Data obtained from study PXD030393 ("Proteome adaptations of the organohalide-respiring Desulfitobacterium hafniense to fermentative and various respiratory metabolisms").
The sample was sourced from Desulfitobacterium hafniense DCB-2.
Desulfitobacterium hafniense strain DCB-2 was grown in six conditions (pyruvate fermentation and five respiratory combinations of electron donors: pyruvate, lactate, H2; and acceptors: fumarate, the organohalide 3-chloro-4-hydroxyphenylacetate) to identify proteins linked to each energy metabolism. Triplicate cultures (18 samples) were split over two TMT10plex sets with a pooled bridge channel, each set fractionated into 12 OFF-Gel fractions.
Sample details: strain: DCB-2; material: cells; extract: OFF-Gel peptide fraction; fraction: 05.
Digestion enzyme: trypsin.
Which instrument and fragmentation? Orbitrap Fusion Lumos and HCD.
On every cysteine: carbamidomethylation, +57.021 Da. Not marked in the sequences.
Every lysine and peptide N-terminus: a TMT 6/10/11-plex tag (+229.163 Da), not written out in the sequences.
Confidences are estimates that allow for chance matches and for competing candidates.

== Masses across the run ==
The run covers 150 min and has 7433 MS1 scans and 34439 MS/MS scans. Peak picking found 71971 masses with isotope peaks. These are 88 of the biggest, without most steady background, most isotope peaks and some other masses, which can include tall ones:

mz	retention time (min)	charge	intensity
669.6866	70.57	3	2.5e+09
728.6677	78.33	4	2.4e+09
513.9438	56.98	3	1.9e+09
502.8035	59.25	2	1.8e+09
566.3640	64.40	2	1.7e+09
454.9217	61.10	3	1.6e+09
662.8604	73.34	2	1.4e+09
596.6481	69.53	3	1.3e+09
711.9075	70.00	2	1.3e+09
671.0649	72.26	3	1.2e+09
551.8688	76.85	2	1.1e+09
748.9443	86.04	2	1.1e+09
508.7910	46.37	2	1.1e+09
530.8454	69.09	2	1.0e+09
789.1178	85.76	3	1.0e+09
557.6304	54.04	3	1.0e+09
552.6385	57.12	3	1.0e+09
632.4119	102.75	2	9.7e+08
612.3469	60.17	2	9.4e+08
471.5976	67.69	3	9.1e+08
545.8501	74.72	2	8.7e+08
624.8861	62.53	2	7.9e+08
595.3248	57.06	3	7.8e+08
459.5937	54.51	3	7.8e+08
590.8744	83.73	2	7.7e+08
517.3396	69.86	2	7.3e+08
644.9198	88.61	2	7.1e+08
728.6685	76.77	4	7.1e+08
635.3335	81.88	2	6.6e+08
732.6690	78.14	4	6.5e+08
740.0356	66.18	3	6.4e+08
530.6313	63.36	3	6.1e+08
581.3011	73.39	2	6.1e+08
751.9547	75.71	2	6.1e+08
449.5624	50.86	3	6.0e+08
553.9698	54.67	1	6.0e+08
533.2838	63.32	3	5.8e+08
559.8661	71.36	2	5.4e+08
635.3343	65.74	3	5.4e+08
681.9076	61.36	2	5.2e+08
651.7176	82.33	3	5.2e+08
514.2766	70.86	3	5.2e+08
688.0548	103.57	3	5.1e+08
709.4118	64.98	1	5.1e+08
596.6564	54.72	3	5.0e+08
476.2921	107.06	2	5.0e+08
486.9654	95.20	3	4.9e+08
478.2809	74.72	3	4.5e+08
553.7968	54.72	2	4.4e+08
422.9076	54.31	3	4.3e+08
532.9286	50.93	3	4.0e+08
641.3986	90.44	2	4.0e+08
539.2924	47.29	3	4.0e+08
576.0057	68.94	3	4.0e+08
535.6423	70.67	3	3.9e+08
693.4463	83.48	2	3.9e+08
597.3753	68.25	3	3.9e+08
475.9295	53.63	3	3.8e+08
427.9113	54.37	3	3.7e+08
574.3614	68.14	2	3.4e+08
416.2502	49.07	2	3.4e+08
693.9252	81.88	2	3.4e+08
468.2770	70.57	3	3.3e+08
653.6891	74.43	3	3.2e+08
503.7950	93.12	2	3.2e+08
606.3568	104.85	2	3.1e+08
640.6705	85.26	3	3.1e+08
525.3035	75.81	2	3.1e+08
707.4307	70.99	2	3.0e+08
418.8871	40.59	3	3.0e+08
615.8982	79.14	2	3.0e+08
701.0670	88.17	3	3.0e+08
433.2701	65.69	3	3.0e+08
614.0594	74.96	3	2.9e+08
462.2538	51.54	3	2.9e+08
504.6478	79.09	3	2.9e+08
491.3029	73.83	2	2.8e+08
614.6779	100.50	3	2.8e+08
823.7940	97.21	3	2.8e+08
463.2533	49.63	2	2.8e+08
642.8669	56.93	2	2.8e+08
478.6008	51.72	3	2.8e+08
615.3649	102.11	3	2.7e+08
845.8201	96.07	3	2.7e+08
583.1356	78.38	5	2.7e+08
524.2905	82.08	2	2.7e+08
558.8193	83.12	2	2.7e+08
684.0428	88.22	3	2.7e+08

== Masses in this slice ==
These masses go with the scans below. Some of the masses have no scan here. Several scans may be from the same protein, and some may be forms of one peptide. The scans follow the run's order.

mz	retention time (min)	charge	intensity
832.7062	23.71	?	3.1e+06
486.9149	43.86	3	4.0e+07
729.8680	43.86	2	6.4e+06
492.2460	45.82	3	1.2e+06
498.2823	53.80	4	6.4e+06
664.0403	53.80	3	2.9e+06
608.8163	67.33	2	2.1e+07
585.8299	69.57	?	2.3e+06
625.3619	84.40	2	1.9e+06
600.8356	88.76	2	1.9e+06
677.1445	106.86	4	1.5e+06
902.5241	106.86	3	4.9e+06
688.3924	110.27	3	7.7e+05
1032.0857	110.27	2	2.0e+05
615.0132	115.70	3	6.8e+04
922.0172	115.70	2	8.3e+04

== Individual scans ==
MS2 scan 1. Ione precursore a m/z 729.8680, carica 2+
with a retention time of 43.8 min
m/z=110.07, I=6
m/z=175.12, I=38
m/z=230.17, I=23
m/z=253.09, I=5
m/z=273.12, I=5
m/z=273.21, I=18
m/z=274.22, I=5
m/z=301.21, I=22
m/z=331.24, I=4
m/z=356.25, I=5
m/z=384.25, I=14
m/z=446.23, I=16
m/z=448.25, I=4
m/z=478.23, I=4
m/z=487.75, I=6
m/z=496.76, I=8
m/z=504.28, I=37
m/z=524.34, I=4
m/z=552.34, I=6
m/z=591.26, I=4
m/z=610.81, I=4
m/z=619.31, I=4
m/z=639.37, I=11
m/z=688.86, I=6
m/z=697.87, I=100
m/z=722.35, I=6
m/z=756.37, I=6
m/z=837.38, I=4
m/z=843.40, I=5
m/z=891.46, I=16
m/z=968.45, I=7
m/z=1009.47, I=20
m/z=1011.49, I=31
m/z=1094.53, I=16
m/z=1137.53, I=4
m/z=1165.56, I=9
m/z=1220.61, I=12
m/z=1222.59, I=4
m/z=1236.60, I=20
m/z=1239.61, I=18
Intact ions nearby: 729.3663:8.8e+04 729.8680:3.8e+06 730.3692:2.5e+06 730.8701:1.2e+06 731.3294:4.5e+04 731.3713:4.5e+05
Best match: AM[Oxidation]PASHDTIDR
Certainty: 0.99
Source protein: D-lactate dehydrogenase (cytochrome) (Dhaf_3228, B8G1J4)
Ions assigned: 110.07 [imm(H)], 175.12 [y1], 230.17 [intact tag], 273.12 [y2-NH3], 273.21 [a1], 301.21 [b1], 384.25 [b2-CH4SO], 448.25 [b2], 478.23 [b7 2+], 504.28 [y4], 552.34 [b4-CH4SO], 619.31 [y5], 639.37 [b5-CH4SO], 697.87 [precursor-CH4SO 2+], 756.37 [y6], 843.40 [y7], 891.46 [b7-CH4SO], 1011.49 [y9], 1094.53 [y10-CH4SO], 1220.61 [b10-CH4SO]

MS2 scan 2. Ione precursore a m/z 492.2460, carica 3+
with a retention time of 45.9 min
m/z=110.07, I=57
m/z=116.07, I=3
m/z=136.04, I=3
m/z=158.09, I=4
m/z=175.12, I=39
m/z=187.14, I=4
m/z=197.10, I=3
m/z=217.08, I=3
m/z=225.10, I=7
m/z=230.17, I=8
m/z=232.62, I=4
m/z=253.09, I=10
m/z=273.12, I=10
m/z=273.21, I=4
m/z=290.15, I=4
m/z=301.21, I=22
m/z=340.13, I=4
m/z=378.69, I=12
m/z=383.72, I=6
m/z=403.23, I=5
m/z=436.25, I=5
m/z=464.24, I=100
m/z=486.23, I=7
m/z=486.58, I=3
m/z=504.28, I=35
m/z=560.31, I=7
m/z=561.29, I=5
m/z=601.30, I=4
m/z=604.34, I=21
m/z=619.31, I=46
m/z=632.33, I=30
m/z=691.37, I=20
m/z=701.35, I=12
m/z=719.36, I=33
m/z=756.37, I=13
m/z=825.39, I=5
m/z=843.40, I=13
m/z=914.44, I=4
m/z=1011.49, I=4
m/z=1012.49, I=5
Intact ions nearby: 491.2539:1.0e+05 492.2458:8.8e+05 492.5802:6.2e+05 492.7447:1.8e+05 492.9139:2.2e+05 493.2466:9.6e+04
Relative to scan 1, this peptide measures about 15.99 Da heavier. The peaks in common include that scan's b1, y1, y4, y5, y6, y7 and y9. Shifted by that mass, divided by the ion's charge: that scan's b2 to 464.24, b7 2+ to 486.23.
Best match: AM[Dioxidation]PASHDTIDR
Certainty: 0.90
Source protein: D-lactate dehydrogenase (cytochrome) (Dhaf_3228, B8G1J4)
Ions assigned: 110.07 [imm(H)], 158.09 [y1-NH3], 175.12 [y1], 197.10 [SH-CO internal], 217.08 [DT internal], 225.10 [SH internal], 230.17 [intact tag], 253.09 [HD internal], 273.12 [y2-NH3], 273.21 [a1], 290.15 [y2], 301.21 [b1], 340.13 [SHD internal], 378.69 [y6 2+], 403.23 [y3], 436.25 [a2], 464.24 [b2], 486.23 [b7 2+], 504.28 [y4], 561.29 [b3], 601.30 [y5-H2O], 604.34 [a4], 619.31 [y5], 632.33 [b4], 691.37 [a5], 701.35 [b5-H2O], 719.36 [b5], 756.37 [y6], 825.39 [y7-H2O], 843.40 [y7], 914.44 [y8], 1011.49 [y9], 1012.49 [y9 13C]

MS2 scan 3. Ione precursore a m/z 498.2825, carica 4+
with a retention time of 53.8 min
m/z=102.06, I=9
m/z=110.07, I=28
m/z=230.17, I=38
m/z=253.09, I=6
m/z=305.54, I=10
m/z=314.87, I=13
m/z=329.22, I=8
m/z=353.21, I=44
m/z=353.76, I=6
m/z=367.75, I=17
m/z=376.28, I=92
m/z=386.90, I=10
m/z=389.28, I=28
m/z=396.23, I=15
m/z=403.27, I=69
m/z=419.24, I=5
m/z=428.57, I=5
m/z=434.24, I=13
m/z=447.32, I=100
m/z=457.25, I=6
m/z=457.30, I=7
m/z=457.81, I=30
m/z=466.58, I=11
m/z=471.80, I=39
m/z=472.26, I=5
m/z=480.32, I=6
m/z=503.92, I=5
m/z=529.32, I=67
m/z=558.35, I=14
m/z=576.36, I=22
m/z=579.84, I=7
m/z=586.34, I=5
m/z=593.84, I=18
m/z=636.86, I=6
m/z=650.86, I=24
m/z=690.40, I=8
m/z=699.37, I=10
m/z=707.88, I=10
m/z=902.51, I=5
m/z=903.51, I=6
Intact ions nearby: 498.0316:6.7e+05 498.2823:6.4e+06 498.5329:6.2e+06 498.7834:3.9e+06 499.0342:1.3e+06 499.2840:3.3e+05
Best match: FKAHDENNEAK
Certainty: 0.99
Source protein: Small ribosomal subunit protein uS17 (rpsQ, B8G1X5)
Ions assigned: 102.06 [imm(E)], 110.07 [imm(H)], 230.17 [intact tag], 253.09 [HD internal], 314.87 [b4 3+], 353.21 [b5 3+], 367.75 [b2 2+], 376.28 [y1], 396.23 [b6 3+], 403.27 [b3 2+], 434.24 [b7 3+], 447.32 [y2], 471.80 [b4 2+], 472.26 [b8 3+], 529.32 [b5 2+], 558.35 [y3-H2O], 576.36 [y3], 593.84 [b6 2+], 650.86 [b7 2+], 690.40 [y4], 699.37 [b8-NH3 2+], 707.88 [b8 2+]

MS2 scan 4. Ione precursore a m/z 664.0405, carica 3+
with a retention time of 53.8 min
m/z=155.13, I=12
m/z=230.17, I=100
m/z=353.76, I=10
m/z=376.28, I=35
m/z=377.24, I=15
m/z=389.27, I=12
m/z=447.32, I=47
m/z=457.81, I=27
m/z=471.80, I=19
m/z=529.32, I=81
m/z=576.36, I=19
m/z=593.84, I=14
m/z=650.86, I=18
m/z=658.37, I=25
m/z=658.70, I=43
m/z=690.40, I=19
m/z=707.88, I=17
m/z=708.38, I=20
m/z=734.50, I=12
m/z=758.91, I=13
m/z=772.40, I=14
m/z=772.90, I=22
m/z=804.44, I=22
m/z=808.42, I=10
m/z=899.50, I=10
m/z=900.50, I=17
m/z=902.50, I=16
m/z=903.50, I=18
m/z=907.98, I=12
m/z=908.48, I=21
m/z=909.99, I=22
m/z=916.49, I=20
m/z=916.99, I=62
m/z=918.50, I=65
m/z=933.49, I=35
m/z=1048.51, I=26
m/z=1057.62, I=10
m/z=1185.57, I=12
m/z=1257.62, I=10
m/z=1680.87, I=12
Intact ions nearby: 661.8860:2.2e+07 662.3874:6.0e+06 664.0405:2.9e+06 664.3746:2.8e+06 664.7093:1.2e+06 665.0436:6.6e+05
The same neutral mass as scan 3, in a different charge state and at about the same time. The peaks in common include that scan's b5 2+, b6 2+, b7 2+, b8 2+, y1, y2, y3 and y4.
Best match: FKAHDENNEAK
Certainty: 0.99
Source protein: Small ribosomal subunit protein uS17 (rpsQ, B8G1X5)
Ions assigned: 230.17 [intact tag], 376.28 [y1], 377.24 [b1], 447.32 [y2], 471.80 [b4 2+], 529.32 [b5 2+], 576.36 [y3], 593.84 [b6 2+], 650.86 [b7 2+], 658.37 [precursor-NH3 3+], 658.70 [precursor-NH3 3+ 13C], 690.40 [y4], 707.88 [b8 2+], 708.38 [b8 2+ 13C], 734.50 [b2], 772.40 [b9 2+], 772.90 [b9 2+ 13C], 804.44 [y5], 933.49 [y6], 1048.51 [y7], 1057.62 [b5], 1185.57 [y8]

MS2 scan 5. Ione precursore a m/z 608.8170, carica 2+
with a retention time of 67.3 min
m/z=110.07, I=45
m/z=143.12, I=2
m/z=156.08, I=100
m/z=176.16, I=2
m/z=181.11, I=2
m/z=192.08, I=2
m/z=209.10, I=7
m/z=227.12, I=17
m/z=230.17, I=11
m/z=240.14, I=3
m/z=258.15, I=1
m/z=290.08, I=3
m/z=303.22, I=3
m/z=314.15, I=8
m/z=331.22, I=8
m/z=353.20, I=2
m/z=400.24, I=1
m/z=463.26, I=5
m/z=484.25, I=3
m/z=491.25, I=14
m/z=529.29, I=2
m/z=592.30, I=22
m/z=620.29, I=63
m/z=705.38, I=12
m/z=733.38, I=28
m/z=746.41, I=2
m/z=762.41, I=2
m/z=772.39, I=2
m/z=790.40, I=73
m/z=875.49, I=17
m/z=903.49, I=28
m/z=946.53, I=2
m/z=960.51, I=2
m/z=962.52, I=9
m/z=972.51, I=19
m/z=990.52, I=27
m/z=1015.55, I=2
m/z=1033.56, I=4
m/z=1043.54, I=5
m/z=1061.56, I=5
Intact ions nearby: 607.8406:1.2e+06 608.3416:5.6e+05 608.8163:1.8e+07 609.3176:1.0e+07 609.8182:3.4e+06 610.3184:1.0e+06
Best match: TCEIGLSAH
Certainty: 0.99
Source protein: D-lactate dehydrogenase (cytochrome) (Dhaf_3228, B8G1J4)
Ions assigned: 110.07 [imm(H)], 156.08 [y1], 209.10 [y2-H2O], 227.12 [y2], 230.17 [intact tag], 240.14 [GLS-H2O internal], 258.15 [GLS internal], 290.08 [CE internal], 303.22 [a1], 314.15 [y3], 331.22 [b1], 463.26 [a2], 484.25 [y5], 491.25 [b2], 592.30 [a3], 620.29 [b3], 705.38 [a4], 733.38 [b4], 762.41 [a5], 772.39 [b5-H2O], 790.40 [b5], 875.49 [a6], 903.49 [b6], 962.52 [a7], 972.51 [b7-H2O], 990.52 [b7], 1033.56 [a8], 1043.54 [b8-H2O], 1061.56 [b8]

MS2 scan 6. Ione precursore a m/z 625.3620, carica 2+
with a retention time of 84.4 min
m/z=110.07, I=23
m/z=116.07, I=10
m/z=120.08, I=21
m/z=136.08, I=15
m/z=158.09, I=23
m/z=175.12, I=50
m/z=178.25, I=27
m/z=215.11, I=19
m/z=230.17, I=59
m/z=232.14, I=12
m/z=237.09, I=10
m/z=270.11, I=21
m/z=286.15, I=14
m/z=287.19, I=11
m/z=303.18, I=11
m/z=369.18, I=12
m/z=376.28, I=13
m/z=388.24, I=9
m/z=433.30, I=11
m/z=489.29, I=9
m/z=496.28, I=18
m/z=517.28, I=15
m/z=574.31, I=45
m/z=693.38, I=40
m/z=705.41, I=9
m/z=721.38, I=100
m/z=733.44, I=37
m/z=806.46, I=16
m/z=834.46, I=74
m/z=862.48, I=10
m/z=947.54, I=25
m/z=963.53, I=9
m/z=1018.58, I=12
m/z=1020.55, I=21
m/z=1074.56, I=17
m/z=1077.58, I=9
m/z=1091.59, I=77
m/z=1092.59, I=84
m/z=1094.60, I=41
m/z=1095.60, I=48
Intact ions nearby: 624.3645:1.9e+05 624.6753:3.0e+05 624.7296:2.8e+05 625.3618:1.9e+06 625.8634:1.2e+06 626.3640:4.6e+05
Best match: GTEGFLLAGR
Certainty: 0.99
Source protein: Na+/solute symporter (Dhaf_1525, B8FP52)
Ions assigned: 120.08 [imm(F)], 158.09 [y1-NH3], 175.12 [y1], 215.11 [y2-NH3], 230.17 [intact tag], 232.14 [y2], 286.15 [y3-NH3], 287.19 [b1], 303.18 [y3], 388.24 [b2], 489.29 [a3], 517.28 [b3], 574.31 [b4], 693.38 [a5], 721.38 [b5], 733.44 [y7], 806.46 [a6], 834.46 [b6], 862.48 [y8], 947.54 [b7], 963.53 [y9], 1018.58 [b8]

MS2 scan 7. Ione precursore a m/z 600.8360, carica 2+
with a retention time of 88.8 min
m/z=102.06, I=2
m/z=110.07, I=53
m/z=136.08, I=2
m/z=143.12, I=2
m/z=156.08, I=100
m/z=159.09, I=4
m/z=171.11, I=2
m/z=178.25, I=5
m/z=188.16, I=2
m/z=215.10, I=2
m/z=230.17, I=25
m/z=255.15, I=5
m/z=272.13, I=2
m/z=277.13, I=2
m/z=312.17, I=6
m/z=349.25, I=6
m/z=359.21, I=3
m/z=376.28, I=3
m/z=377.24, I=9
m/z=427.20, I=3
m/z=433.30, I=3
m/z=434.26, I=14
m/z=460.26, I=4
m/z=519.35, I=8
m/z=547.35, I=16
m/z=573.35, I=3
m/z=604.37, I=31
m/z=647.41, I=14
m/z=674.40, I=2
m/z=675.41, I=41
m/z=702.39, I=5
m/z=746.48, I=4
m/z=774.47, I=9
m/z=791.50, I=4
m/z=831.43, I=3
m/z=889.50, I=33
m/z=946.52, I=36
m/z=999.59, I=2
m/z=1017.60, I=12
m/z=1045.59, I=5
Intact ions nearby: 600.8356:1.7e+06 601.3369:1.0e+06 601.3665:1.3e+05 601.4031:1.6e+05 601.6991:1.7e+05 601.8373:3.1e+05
Best match: FGLGAVDGVH
Certainty: 0.99
Source protein: D-lactate dehydrogenase (cytochrome) (Dhaf_3228, B8G1J4)
Ions assigned: 110.07 [imm(H)], 143.12 [GL-CO internal], 156.08 [y1], 171.11 [GL internal], 215.10 [VD internal], 230.17 [intact tag], 255.15 [y2], 272.13 [VDG internal], 312.17 [y3], 349.25 [a1], 377.24 [b1], 427.20 [y4], 434.26 [b2], 519.35 [a3], 547.35 [b3], 604.37 [b4], 647.41 [a5], 675.41 [b5], 746.48 [a6], 774.47 [b6], 889.50 [b7], 946.52 [b8], 1017.60 [a9], 1045.59 [b9]

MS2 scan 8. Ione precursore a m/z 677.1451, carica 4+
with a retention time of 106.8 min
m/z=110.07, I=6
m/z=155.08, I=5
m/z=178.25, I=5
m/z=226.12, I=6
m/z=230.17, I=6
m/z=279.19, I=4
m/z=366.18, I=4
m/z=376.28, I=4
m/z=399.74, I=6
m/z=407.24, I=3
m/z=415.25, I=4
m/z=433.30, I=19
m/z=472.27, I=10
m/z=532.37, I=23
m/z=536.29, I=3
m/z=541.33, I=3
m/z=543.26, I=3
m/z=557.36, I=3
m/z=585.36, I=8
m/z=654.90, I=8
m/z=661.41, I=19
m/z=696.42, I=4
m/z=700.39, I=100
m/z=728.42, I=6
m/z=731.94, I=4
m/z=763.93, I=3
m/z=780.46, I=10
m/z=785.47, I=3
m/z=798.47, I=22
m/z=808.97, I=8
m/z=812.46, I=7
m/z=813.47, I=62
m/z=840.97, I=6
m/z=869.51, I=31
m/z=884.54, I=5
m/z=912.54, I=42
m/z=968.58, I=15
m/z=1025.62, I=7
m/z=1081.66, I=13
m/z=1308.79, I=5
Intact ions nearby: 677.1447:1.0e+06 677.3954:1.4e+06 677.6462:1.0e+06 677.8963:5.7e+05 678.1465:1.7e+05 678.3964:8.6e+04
Best match: GQGIDLVIGPAM[Oxidation]GGILVAHEVGK
Certainty: 0.99
Source protein: Orotate phosphoribosyltransferase (pyrE, B8FT06)
Ions assigned: 110.07 [imm(H)], 155.08 [GP internal], 226.12 [GPA internal], 230.17 [intact tag], 366.18 [HEV internal], 376.28 [y1], 399.74 [y5 2+], 415.25 [b2], 433.30 [y2], 472.27 [b3], 532.37 [y3], 541.33 [y8 2+], 543.26 [PAM[Oxidation]GGI internal], 557.36 [a4], 585.36 [b4], 654.90 [y11 2+], 661.41 [y4], 696.42 [y12-CH4SO 2+], 700.39 [b5], 728.42 [y12 2+], 731.94 [y13-CH4SO 2+], 763.93 [y13 2+], 780.46 [y5-H2O], 785.47 [a6], 798.47 [y5], 808.97 [y15-CH4SO 2+], 812.46 [y14 2+], 813.47 [b6], 840.97 [y15 2+], 869.51 [y6], 884.54 [a7], 912.54 [b7], 968.58 [y7], 1025.62 [b8], 1081.66 [y8], 1308.79 [y11]

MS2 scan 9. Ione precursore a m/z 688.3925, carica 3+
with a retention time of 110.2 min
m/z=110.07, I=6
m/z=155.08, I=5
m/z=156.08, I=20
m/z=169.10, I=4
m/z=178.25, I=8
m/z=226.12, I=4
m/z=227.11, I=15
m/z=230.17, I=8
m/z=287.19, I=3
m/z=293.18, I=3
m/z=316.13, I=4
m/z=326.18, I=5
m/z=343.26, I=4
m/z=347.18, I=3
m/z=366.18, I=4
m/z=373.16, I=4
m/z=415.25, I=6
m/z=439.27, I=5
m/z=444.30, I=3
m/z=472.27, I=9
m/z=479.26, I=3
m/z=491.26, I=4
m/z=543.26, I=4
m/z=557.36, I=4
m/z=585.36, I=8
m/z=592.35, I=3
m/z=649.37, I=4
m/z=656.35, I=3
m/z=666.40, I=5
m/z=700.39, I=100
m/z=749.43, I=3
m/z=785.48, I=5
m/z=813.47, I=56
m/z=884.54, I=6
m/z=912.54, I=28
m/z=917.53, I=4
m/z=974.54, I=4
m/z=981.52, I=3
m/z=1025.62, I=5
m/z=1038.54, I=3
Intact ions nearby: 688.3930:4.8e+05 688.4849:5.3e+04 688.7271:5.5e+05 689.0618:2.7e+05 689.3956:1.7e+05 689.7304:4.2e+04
Relative to scan 8, the neutral mass is about 642.40 Da lighter. Shared peaks include scan 8's b2, b3, b4, b5, b6, b7 and b8. Moved by the same mass: that scan's y5 to 156.08 (y1 here), y6 to 227.11 (y2 here), y7 to 326.18 (y3 here), y8 to 439.27 (y4 here), y11 to 666.40 (y7 here).
Best match: GQGIDLVIGPAM[Oxidation]GGILVAH
Certainty: 0.85
Also possible: GQGIDLVIGP[Oxidation]AMGGILVAH, 0.10
Source protein: Orotate phosphoribosyltransferase (pyrE, B8FT06)
Ions assigned under the best match: 110.07 [imm(H)], 155.08 [GP internal], 156.08 [y1], 169.10 [PA internal], 226.12 [GPA internal], 227.11 [y2], 230.17 [intact tag], 287.19 [b1], 316.13 [PAM[Oxidation] internal], 326.18 [y3], 373.16 [GPAM[Oxidation] internal], 415.25 [b2], 439.27 [y4], 472.27 [b3], 491.26 [y10 2+], 543.26 [PAM[Oxidation]GGI internal], 557.36 [a4], 585.36 [b4], 666.40 [y7], 700.39 [b5], 749.43 [y8-CH4SO], 785.48 [a6], 813.47 [b6], 884.54 [a7], 912.54 [b7], 917.53 [y10-CH4SO], 974.54 [y11-CH4SO], 981.52 [y10], 1025.62 [b8], 1038.54 [y11]

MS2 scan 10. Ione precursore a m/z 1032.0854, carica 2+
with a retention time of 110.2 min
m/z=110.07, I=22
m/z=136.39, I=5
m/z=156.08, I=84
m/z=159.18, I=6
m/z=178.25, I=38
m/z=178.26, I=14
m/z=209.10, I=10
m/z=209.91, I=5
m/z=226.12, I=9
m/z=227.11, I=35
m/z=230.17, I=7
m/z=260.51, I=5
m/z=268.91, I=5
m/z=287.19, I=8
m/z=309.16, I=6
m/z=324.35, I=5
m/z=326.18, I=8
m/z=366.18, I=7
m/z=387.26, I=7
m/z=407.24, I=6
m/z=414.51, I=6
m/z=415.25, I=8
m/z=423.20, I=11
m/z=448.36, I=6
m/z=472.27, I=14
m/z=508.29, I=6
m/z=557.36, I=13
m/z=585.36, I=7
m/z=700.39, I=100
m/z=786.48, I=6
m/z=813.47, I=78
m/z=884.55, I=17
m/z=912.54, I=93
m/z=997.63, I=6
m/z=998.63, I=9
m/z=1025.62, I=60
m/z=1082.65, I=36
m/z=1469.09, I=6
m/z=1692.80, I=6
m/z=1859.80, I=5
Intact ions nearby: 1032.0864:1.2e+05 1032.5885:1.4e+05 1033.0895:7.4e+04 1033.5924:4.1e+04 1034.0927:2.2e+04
The same neutral mass as scan 9, at another charge and at about the same time. The peaks in common include scan 9's b4, b5, b6, b7, b8, y1, y2 and y3.
Best match: GQGIDLVIGPAM[Oxidation]GGILVAH
Certainty: 0.95
Also possible: GQGIDLVIGP[Oxidation]AMGGILVAH, 0.05
Source protein: Orotate phosphoribosyltransferase (pyrE, B8FT06)
Ions assigned under the best match: 110.07 [imm(H)], 156.08 [y1], 209.10 [y2-H2O], 226.12 [GPA internal], 227.11 [y2], 230.17 [intact tag], 287.19 [b1], 326.18 [y3], 387.26 [a2], 415.25 [b2], 472.27 [b3], 557.36 [a4], 585.36 [b4], 700.39 [b5], 813.47 [b6], 884.55 [a7], 912.54 [b7], 997.63 [a8], 1025.62 [b8], 1082.65 [b9]

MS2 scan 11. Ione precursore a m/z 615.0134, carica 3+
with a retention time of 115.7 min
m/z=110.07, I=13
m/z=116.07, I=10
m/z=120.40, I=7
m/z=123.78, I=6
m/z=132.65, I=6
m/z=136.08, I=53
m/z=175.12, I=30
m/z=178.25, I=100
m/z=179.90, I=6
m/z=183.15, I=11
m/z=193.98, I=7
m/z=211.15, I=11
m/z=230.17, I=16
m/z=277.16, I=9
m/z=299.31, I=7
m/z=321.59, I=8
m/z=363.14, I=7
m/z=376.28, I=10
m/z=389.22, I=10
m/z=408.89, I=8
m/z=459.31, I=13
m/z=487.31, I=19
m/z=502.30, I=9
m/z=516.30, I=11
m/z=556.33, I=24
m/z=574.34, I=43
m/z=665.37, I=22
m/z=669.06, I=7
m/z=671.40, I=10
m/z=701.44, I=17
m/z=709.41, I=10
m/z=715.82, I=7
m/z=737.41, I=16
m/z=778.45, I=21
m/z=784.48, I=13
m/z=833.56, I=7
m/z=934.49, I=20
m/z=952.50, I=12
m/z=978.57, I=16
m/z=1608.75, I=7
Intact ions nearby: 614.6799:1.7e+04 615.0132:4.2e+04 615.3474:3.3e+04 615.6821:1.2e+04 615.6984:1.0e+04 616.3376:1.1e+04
Best match: SGISYQSLIYLVDR
Certainty: 0.99
Source protein: D-lactate dehydrogenase (cytochrome) (Dhaf_3228, B8G1J4)
Ions assigned: 136.08 [imm(Y)], 175.12 [y1], 230.17 [intact tag], 277.16 [IY internal], 389.22 [y3], 459.31 [a3], 487.31 [b3], 502.30 [y4], 556.33 [b4-H2O], 574.34 [b4], 665.37 [y5], 709.41 [a5], 737.41 [b5], 778.45 [y6], 934.49 [b7-H2O], 952.50 [b7], 978.57 [y8]

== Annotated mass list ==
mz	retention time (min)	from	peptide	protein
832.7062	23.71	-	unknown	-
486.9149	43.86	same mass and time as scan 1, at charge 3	AM[Oxidation]PASHDTIDR	D-lactate dehydrogenase (cytochrome) (B8G1J4)
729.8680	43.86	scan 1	AM[Oxidation]PASHDTIDR	D-lactate dehydrogenase (cytochrome) (B8G1J4)
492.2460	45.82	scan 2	AM[Dioxidation]PASHDTIDR	D-lactate dehydrogenase (cytochrome) (B8G1J4)
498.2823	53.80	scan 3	FKAHDENNEAK	rpsQ
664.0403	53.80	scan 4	FKAHDENNEAK	rpsQ
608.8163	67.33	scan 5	TCEIGLSAH	D-lactate dehydrogenase (cytochrome) (B8G1J4)
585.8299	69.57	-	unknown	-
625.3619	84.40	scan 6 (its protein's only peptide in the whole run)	GTEGFLLAGR	Na+/solute symporter (B8FP52) (rests on one peptide)
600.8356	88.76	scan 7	FGLGAVDGVH	D-lactate dehydrogenase (cytochrome) (B8G1J4)
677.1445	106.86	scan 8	GQGIDLVIGPAM[Oxidation]GGILVAHEVGK	pyrE
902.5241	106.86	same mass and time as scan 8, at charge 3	GQGIDLVIGPAM[Oxidation]GGILVAHEVGK	pyrE
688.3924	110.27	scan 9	GQGIDLVIGPAM[Oxidation]GGILVAH (site uncertain)	pyrE
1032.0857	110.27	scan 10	GQGIDLVIGPAM[Oxidation]GGILVAH (site uncertain)	pyrE
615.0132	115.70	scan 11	SGISYQSLIYLVDR	D-lactate dehydrogenase (cytochrome) (B8G1J4)
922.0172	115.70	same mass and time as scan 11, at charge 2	SGISYQSLIYLVDR	D-lactate dehydrogenase (cytochrome) (B8G1J4)

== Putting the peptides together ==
- Scans 1, 2, 5, 7 and 11: 4 peptides of D-lactate dehydrogenase (cytochrome) (Dhaf_3228, B8G1J4). These scans cover residues 562-572, 682-691 and 950-972 of its 978 residues.
- Scans 8, 9 and 10: 2 peptides of Orotate phosphoribosyltransferase (pyrE, B8FT06). These scans cover residues 65-87 of its 201 residues.